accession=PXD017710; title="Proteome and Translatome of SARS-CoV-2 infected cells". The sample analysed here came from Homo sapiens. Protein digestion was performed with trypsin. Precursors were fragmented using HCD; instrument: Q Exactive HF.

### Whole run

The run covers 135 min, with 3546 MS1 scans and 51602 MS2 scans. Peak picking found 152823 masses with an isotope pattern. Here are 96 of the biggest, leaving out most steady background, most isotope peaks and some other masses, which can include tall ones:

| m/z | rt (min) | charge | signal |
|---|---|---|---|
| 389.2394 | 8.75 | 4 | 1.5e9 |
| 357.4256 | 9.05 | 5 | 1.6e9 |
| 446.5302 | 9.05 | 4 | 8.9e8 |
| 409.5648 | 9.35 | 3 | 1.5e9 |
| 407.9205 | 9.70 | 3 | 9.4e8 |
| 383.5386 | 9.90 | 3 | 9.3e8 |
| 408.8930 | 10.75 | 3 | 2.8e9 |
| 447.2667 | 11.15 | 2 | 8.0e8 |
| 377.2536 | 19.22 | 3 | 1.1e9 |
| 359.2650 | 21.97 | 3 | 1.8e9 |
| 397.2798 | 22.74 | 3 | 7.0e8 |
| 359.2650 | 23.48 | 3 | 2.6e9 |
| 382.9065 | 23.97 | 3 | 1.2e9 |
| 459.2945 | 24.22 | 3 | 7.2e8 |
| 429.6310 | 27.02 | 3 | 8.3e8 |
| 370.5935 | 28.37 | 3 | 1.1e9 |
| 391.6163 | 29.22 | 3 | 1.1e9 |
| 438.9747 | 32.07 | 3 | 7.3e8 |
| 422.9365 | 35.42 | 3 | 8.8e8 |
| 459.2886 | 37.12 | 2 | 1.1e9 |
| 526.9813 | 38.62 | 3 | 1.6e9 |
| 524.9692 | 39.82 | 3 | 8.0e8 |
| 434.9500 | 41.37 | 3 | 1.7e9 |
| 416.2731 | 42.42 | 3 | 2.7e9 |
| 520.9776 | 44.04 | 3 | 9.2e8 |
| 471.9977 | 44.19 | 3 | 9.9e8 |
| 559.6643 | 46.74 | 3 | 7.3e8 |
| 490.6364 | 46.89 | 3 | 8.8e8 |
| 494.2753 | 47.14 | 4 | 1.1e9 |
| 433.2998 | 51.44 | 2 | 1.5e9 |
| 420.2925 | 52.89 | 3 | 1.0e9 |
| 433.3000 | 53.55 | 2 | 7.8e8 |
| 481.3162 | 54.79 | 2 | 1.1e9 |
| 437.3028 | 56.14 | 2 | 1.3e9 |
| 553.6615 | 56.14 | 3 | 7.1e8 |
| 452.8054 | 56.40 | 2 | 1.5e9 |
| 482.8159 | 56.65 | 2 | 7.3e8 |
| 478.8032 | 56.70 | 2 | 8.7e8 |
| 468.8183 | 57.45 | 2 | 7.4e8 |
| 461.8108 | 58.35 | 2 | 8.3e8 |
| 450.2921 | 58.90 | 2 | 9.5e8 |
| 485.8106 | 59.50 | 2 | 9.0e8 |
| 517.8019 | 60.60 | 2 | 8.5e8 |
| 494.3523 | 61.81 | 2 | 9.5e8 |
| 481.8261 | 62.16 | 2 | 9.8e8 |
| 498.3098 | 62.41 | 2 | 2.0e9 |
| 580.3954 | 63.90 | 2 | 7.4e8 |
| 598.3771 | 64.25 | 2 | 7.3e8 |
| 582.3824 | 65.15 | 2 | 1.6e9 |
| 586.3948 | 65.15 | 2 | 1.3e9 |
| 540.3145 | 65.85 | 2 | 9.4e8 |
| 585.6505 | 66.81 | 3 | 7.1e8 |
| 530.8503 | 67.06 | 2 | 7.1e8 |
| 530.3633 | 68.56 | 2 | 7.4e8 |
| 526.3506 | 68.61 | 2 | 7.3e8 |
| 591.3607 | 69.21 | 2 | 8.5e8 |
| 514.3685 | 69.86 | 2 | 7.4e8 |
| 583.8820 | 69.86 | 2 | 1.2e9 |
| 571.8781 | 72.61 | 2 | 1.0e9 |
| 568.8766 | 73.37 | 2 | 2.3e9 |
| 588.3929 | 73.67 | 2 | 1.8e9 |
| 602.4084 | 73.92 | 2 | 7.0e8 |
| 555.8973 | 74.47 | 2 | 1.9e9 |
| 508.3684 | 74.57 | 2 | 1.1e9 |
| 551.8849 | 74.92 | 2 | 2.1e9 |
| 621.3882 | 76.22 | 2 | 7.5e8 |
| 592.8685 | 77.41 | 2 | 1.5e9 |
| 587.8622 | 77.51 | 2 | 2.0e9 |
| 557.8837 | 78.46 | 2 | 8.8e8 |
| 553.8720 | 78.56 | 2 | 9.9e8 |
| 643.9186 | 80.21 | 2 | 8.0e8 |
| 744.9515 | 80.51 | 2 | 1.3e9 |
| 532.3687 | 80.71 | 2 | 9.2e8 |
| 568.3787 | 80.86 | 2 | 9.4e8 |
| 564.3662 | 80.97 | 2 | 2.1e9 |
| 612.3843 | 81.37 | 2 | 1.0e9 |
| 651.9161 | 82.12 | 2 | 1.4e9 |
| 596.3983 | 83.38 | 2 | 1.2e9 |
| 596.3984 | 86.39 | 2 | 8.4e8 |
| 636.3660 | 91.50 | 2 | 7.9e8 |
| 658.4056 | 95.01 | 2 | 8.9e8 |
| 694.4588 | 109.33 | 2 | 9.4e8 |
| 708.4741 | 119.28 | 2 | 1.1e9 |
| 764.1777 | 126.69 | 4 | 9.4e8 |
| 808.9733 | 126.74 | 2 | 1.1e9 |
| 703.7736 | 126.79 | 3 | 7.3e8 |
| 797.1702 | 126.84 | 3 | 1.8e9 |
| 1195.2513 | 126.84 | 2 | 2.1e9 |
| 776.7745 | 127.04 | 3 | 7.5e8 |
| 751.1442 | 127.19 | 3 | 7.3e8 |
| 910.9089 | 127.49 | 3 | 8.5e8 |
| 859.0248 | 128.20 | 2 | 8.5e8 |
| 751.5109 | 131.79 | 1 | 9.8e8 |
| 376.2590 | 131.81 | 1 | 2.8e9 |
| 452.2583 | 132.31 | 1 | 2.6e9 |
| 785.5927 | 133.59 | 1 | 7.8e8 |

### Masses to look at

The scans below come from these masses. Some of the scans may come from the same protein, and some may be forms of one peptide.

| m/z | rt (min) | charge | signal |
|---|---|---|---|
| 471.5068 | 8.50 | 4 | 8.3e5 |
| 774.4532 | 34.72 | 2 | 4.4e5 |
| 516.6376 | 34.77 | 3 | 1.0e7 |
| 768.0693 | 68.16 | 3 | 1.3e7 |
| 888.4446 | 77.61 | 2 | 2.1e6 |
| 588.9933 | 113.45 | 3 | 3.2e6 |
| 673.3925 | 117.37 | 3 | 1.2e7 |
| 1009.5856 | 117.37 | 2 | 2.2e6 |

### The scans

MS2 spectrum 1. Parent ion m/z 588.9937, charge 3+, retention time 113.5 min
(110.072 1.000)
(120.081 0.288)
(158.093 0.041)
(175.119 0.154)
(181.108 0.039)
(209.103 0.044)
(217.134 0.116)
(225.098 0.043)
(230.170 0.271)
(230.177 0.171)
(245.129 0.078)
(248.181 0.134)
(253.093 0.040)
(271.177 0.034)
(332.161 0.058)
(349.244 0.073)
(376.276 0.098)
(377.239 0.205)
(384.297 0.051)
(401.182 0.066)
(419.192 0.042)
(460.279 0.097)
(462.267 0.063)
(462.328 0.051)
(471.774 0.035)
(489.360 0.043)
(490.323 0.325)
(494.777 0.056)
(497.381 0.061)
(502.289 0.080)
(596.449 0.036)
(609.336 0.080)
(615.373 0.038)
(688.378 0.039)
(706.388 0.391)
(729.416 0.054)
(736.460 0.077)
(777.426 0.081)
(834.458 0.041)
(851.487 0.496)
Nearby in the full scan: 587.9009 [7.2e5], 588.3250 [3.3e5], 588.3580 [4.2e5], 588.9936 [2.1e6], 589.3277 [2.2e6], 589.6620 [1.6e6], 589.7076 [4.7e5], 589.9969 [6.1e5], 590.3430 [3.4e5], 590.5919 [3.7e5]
Shortlist:
* [+229.1629]-FLVFDHAPFSSIR 0.99
Peaks accounted for:
(110.072 1.000) "H immonium"
(120.081 0.288) "F immonium"
(158.093 0.041) "y1-NH3"
(175.119 0.154) "y1"
(181.108 0.039) "internal HA-CO"
(209.103 0.044) "internal HA"
(217.134 0.116) "internal PF-CO"
(225.098 0.043) "internal DH-CO"
(230.170 0.271) "tag ion"
(230.177 0.171) "?"
(245.129 0.078) "internal PF"
(248.181 0.134) "?"
(253.093 0.040) "internal DH"
(271.177 0.034) "y2-NH3"
(332.161 0.058) "internal PFS"
(349.244 0.073) "a1"
(376.276 0.098) "?"
(377.239 0.205) "b1"
(384.297 0.051) "?"
(401.182 0.066) "?"
(419.192 0.042) "internal PFSS"
(460.279 0.097) "?"
(462.267 0.063) "y4"
(462.328 0.051) "a2"
(471.774 0.035) "?"
(489.360 0.043) "?"
(490.323 0.325) "b2"
(494.777 0.056) "b6^2+"
(497.381 0.061) "?"
(502.289 0.080) "?"
(596.449 0.036) "?"
(609.336 0.080) "y5"
(615.373 0.038) "?"
(688.378 0.039) "y6-H2O"
(706.388 0.391) "y6"
(729.416 0.054) "?"
(736.460 0.077) "b4"
(777.426 0.081) "y7"
(834.458 0.041) "?"
(851.487 0.496) "b5"

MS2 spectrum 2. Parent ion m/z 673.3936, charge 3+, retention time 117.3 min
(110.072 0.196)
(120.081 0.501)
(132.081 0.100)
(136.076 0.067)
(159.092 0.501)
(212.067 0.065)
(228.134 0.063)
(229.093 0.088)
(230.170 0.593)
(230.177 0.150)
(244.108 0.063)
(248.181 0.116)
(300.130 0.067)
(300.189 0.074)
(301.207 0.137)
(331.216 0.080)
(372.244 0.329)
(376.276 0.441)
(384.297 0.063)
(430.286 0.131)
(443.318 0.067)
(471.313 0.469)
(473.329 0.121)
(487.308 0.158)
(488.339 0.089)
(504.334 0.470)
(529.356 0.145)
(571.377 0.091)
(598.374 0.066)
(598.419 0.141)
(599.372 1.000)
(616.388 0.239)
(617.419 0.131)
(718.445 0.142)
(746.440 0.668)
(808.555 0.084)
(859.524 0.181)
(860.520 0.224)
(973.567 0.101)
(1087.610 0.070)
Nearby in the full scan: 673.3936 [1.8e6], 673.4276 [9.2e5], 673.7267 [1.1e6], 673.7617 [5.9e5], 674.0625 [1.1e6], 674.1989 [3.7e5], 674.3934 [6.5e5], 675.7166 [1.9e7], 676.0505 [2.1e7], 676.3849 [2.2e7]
Shortlist:
* [+229.1629]-AAVQFLNNAWGIQK[+229.1629] 0.99
Peaks accounted for:
(110.072 0.196) "?"
(120.081 0.501) "F immonium"
(132.081 0.100) "?"
(136.076 0.067) "?"
(159.092 0.501) "W immonium"
(212.067 0.065) "?"
(228.134 0.063) "internal VQ"
(229.093 0.088) "internal NN"
(230.170 0.593) "tag ion"
(230.177 0.150) "?"
(244.108 0.063) "internal WG"
(248.181 0.116) "?"
(300.130 0.067) "internal NNA"
(300.189 0.074) "?"
(301.207 0.137) "b1"
(331.216 0.080) "?"
(372.244 0.329) "b2"
(376.276 0.441) "y1"
(384.297 0.063) "?"
(430.286 0.131) "?"
(443.318 0.067) "a3"
(471.313 0.469) "b3"
(473.329 0.121) "?"
(487.308 0.158) "y2-NH3"
(488.339 0.089) "?"
(504.334 0.470) "y2"
(529.356 0.145) "?"
(571.377 0.091) "a4"
(598.374 0.066) "?"
(598.419 0.141) "?"
(599.372 1.000) "b4"
(616.388 0.239) "?"
(617.419 0.131) "y3"
(718.445 0.142) "a5"
(746.440 0.668) "b5"
(808.555 0.084) "?"
(859.524 0.181) "b6"
(860.520 0.224) "y5"
(973.567 0.101) "b7"
(1087.610 0.070) "b8"

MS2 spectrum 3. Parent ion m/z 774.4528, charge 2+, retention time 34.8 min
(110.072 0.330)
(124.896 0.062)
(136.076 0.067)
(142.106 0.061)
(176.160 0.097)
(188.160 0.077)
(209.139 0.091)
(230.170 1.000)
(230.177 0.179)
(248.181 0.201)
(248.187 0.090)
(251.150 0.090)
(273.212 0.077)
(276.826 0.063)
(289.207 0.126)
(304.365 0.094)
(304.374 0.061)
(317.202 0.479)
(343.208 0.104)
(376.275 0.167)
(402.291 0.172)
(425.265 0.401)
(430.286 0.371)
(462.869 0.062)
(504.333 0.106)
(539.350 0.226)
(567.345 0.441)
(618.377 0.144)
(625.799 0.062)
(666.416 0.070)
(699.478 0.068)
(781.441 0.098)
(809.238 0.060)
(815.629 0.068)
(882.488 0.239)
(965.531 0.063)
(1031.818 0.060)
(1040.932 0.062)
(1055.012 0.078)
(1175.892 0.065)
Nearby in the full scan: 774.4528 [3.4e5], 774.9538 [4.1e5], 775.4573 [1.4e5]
Shortlist:
* [+229.1629]-SLHVTYNQK[+229.1629] 0.99
Peaks accounted for:
(110.072 0.330) "H immonium"
(124.896 0.062) "?"
(136.076 0.067) "Y immonium"
(142.106 0.061) "?"
(176.160 0.097) "?"
(188.160 0.077) "?"
(209.139 0.091) "?"
(230.170 1.000) "tag ion"
(230.177 0.179) "?"
(248.181 0.201) "?"
(248.187 0.090) "?"
(251.150 0.090) "internal LH"
(273.212 0.077) "?"
(276.826 0.063) "?"
(289.207 0.126) "a1"
(304.365 0.094) "?"
(304.374 0.061) "?"
(317.202 0.479) "b1"
(343.208 0.104) "?"
(376.275 0.167) "y1"
(402.291 0.172) "a2"
(425.265 0.401) "?"
(430.286 0.371) "b2"
(462.869 0.062) "?"
(504.333 0.106) "y2"
(539.350 0.226) "a3"
(567.345 0.441) "b3"
(618.377 0.144) "y3"
(625.799 0.062) "?"
(666.416 0.070) "b4"
(699.478 0.068) "?"
(781.441 0.098) "y4"
(809.238 0.060) "?"
(815.629 0.068) "?"
(882.488 0.239) "y5"
(965.531 0.063) "?"
(1031.818 0.060) "?"
(1040.932 0.062) "?"
(1055.012 0.078) "?"
(1175.892 0.065) "?"

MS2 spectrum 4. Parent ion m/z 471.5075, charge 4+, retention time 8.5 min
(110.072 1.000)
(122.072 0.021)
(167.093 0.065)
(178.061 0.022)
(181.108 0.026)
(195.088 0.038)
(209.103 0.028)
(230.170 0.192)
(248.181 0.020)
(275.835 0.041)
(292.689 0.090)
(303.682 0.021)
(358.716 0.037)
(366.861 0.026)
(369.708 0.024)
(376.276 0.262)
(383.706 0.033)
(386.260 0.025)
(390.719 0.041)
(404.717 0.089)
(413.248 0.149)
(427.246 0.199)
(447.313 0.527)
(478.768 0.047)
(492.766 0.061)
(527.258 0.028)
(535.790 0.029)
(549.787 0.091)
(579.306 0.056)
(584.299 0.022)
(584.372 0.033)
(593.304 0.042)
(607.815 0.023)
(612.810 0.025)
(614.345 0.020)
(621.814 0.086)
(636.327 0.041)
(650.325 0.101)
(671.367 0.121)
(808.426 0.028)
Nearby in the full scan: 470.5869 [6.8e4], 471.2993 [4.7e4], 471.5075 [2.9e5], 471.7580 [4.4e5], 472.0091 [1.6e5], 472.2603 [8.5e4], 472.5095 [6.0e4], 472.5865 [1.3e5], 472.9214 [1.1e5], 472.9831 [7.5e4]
Shortlist:
* [+229.1629]-STR[+28.0313]GGHMNSGGHAK[+229.1629] 0.80
* anything else 0.20
Peaks accounted for:
(110.072 1.000) "H immonium"
(122.072 0.021) "?"
(167.093 0.065) "internal GH-CO"
(178.061 0.022) "?"
(181.108 0.026) "internal HA-CO"
(195.088 0.038) "internal GH"
(209.103 0.028) "internal HA"
(230.170 0.192) "tag ion"
(248.181 0.020) "?"
(275.835 0.041) "?"
(292.689 0.090) "y3^2+"
(303.682 0.021) "?"
(358.716 0.037) "b5^2+"
(366.861 0.026) "b8^3+"
(369.708 0.024) "?"
(376.276 0.262) "y1"
(383.706 0.033) "?"
(386.260 0.025) "?"
(390.719 0.041) "?"
(404.717 0.089) "?"
(413.248 0.149) "?"
(427.246 0.199) "b6^2+"
(447.313 0.527) "y2"
(478.768 0.047) "?"
(492.766 0.061) "b7^2+"
(527.258 0.028) "?"
(535.790 0.029) "?"
(549.787 0.091) "b8^2+"
(579.306 0.056) "?"
(584.299 0.022) "y9^2+"
(584.372 0.033) "y3"
(593.304 0.042) "b9^2+"
(607.815 0.023) "?"
(612.810 0.025) "y10^2+"
(614.345 0.020) "?"
(621.814 0.086) "b10^2+"
(636.327 0.041) "?"
(650.325 0.101) "b11^2+"
(671.367 0.121) "?"
(808.426 0.028) "?"

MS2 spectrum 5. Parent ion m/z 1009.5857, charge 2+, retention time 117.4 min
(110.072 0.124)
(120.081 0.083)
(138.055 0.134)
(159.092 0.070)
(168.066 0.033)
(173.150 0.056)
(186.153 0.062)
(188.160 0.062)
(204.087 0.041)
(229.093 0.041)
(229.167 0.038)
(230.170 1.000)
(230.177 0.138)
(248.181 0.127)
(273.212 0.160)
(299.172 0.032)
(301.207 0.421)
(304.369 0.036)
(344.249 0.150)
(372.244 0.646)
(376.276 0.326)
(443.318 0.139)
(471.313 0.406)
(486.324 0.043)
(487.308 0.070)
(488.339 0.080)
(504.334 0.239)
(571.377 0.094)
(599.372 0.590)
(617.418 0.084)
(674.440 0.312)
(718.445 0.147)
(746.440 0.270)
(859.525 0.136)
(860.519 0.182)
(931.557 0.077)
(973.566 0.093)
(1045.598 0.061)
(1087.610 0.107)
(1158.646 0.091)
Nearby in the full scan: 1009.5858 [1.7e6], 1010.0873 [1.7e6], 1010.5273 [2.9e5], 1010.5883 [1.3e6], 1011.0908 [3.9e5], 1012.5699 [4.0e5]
Same neutral mass as scan 2, at another charge and at about the same time. Recurring here: scan 2's b5, b6, b7, b8, y1, y2, y3 and y5.
Shortlist:
* [+229.1629]-AAVQFLNNAWGIQK[+229.1629] 0.99
Peaks accounted for:
(110.072 0.124) "?"
(120.081 0.083) "F immonium"
(138.055 0.134) "?"
(159.092 0.070) "W immonium"
(168.066 0.033) "?"
(173.150 0.056) "?"
(186.153 0.062) "?"
(188.160 0.062) "?"
(204.087 0.041) "?"
(229.093 0.041) "internal NN"
(229.167 0.038) "?"
(230.170 1.000) "tag ion"
(230.177 0.138) "?"
(248.181 0.127) "?"
(273.212 0.160) "a1"
(299.172 0.032) "internal AVQ"
(301.207 0.421) "b1"
(304.369 0.036) "?"
(344.249 0.150) "a2"
(372.244 0.646) "b2"
(376.276 0.326) "y1"
(443.318 0.139) "a3"
(471.313 0.406) "b3"
(486.324 0.043) "y2-H2O"
(487.308 0.070) "y2-NH3"
(488.339 0.080) "?"
(504.334 0.239) "y2"
(571.377 0.094) "a4"
(599.372 0.590) "b4"
(617.418 0.084) "y3"
(674.440 0.312) "y4"
(718.445 0.147) "a5"
(746.440 0.270) "b5"
(859.525 0.136) "b6"
(860.519 0.182) "y5"
(931.557 0.077) "y6"
(973.566 0.093) "b7"
(1045.598 0.061) "y7"
(1087.610 0.107) "b8"
(1158.646 0.091) "b9"

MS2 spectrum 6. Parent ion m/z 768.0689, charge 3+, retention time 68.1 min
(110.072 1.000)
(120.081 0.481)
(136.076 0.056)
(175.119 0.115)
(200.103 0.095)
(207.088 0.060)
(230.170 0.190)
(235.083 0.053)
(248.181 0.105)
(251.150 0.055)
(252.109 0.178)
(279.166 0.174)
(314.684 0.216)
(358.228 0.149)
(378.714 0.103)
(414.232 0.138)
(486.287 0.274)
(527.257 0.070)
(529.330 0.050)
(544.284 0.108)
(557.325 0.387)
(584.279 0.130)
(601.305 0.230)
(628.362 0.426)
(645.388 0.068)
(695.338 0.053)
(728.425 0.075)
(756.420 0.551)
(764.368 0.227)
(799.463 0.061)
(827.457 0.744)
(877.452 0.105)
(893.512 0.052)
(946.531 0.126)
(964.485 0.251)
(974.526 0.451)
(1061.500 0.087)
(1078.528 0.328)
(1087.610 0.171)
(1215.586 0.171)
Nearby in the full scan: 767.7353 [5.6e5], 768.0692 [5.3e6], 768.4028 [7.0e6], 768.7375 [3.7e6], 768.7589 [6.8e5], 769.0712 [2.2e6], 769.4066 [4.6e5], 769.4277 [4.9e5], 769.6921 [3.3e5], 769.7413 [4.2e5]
Shortlist:
* [+229.1629]-QQAAQAFIHNSLYGPGTNR 0.99
Peaks accounted for:
(110.072 1.000) "H immonium"
(120.081 0.481) "F immonium"
(136.076 0.056) "Y immonium"
(175.119 0.115) "y1"
(200.103 0.095) "internal QA"
(207.088 0.060) "?"
(230.170 0.190) "tag ion"
(235.083 0.053) "?"
(248.181 0.105) "?"
(251.150 0.055) "internal IH"
(252.109 0.178) "internal HN"
(279.166 0.174) "?"
(314.684 0.216) "?"
(358.228 0.149) "b1"
(378.714 0.103) "?"
(414.232 0.138) "?"
(486.287 0.274) "b2"
(527.257 0.070) "y5-NH3"
(529.330 0.050) "a3"
(544.284 0.108) "y5"
(557.325 0.387) "b3"
(584.279 0.130) "y6-NH3"
(601.305 0.230) "y6"
(628.362 0.426) "b4"
(645.388 0.068) "?"
(695.338 0.053) "?"
(728.425 0.075) "a5"
(756.420 0.551) "b5"
(764.368 0.227) "y7"
(799.463 0.061) "a6"
(827.457 0.744) "b6"
(877.452 0.105) "y8"
(893.512 0.052) "?"
(946.531 0.126) "a7"
(964.485 0.251) "y9"
(974.526 0.451) "b7"
(1061.500 0.087) "y10-NH3"
(1078.528 0.328) "y10"
(1087.610 0.171) "b8"
(1215.586 0.171) "y11"

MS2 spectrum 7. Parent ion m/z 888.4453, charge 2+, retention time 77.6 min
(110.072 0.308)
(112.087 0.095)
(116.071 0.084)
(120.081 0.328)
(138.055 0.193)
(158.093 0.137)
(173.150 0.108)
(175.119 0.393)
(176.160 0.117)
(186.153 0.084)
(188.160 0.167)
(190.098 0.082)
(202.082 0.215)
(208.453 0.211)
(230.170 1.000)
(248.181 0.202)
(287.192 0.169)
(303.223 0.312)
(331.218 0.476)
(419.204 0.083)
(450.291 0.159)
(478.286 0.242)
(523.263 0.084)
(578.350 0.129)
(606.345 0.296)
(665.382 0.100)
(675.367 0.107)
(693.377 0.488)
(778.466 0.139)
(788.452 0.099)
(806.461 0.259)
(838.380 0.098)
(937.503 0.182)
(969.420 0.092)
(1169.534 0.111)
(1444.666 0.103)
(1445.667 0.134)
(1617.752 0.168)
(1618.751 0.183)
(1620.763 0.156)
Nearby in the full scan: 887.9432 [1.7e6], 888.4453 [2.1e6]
Shortlist:
* [+229.1629]-TFQSLMNSNSNFR at M+1 0.99
Peaks accounted for:
(110.072 0.308) "?"
(112.087 0.095) "R-NH3 immonium"
(116.071 0.084) "?"
(120.081 0.328) "F immonium"
(138.055 0.193) "?"
(158.093 0.137) "y1-NH3"
(173.150 0.108) "?"
(175.119 0.393) "y1"
(176.160 0.117) "?"
(186.153 0.084) "?"
(188.160 0.167) "?"
(190.098 0.082) "?"
(202.082 0.215) "internal NS"
(208.453 0.211) "?"
(230.170 1.000) "tag ion"
(248.181 0.202) "?"
(287.192 0.169) "?"
(303.223 0.312) "a1"
(331.218 0.476) "b1"
(419.204 0.083) "y3-NH3"
(450.291 0.159) "a2"
(478.286 0.242) "b2"
(523.263 0.084) "y4"
(578.350 0.129) "a3"
(606.345 0.296) "b3"
(665.382 0.100) "a4"
(675.367 0.107) "b4-H2O"
(693.377 0.488) "b4"
(778.466 0.139) "a5"
(788.452 0.099) "b5-H2O"
(806.461 0.259) "b5"
(838.380 0.098) "y7"
(937.503 0.182) "b6"
(969.420 0.092) "y8"
(1169.534 0.111) "y10"
(1444.666 0.103) "y12"
(1445.667 0.134) "y12 isotope"
(1617.752 0.168) "?"
(1618.751 0.183) "?"
(1620.763 0.156) "?"

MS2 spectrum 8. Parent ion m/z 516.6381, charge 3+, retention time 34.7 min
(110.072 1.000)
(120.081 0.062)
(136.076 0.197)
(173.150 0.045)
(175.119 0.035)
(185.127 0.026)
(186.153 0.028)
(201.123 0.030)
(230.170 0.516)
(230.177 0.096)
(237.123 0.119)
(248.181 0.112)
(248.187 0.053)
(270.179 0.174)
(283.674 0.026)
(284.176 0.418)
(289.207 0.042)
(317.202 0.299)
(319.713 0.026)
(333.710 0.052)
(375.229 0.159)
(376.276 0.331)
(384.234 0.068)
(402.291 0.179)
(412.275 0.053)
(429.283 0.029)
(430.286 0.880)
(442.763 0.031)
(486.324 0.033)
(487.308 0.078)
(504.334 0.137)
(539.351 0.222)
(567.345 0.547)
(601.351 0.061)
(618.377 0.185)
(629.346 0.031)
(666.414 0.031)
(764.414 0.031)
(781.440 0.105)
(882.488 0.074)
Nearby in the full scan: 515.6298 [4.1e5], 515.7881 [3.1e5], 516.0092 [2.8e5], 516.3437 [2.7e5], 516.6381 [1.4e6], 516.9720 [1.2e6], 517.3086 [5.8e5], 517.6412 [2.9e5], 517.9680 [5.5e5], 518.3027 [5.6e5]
The same neutral mass as scan 3, at another charge and at about the same time. Shared peaks include that scan's b2, b3, b4, y1, y2, y3, y4 and y5.
Shortlist:
* [+229.1629]-SLHVTYNQK[+229.1629] 0.99
Peaks accounted for:
(110.072 1.000) "H immonium"
(120.081 0.062) "?"
(136.076 0.197) "Y immonium"
(173.150 0.045) "?"
(175.119 0.035) "?"
(185.127 0.026) "?"
(186.153 0.028) "?"
(201.123 0.030) "internal VT"
(230.170 0.516) "tag ion"
(230.177 0.096) "?"
(237.123 0.119) "?"
(248.181 0.112) "?"
(248.187 0.053) "?"
(270.179 0.174) "?"
(283.674 0.026) "?"
(284.176 0.418) "b3^2+"
(289.207 0.042) "a1"
(317.202 0.299) "b1"
(319.713 0.026) "?"
(333.710 0.052) "b4^2+"
(375.229 0.159) "b5-H2O^2+"
(376.276 0.331) "y1"
(384.234 0.068) "b5^2+"
(402.291 0.179) "a2"
(412.275 0.053) "b2-H2O"
(429.283 0.029) "?"
(430.286 0.880) "b2"
(442.763 0.031) "?"
(486.324 0.033) "y2-H2O"
(487.308 0.078) "y2-NH3"
(504.334 0.137) "y2"
(539.351 0.222) "a3"
(567.345 0.547) "b3"
(601.351 0.061) "y3-NH3"
(618.377 0.185) "y3"
(629.346 0.031) "?"
(666.414 0.031) "b4"
(764.414 0.031) "y4-NH3"
(781.440 0.105) "y4"
(882.488 0.074) "y5"

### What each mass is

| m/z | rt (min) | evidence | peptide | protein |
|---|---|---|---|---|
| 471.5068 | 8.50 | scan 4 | [+229.1629]-STR[+28.0313]GGHMNSGGHAK[+229.1629] (uncertain) | ARHGEF5, if the peptide is right |
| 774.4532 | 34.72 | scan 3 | [+229.1629]-SLHVTYNQK[+229.1629] | DHRSX |
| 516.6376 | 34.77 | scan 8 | [+229.1629]-SLHVTYNQK[+229.1629] | DHRSX |
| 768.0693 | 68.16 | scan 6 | [+229.1629]-QQAAQAFIHNSLYGPGTNR | NOL7 |
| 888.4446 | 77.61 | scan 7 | [+229.1629]-TFQSLMNSNSNFR at M+1 | ARHGEF5 |
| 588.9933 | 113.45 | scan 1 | [+229.1629]-FLVFDHAPFSSIR | ARHGEF5 |
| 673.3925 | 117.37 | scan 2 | [+229.1629]-AAVQFLNNAWGIQK[+229.1629] | NOL7 |
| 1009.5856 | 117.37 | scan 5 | [+229.1629]-AAVQFLNNAWGIQK[+229.1629] | NOL7 |

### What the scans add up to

- Scans 1 and 7: 2 peptides of Rho guanine nucleotide exchange factor 5 (ARHGEF5, Q12774). These scans cover residues 1277-1289 and 1437-1449 of its 1597 residues. Scan 4 may belong here too.
- Scans 2, 5 and 6: 2 peptides of U3 small nucleolar RNA-associated protein NOL7 (NOL7, Q9UMY1). These scans cover residues 187-205 and 224-237 of its 257 residues.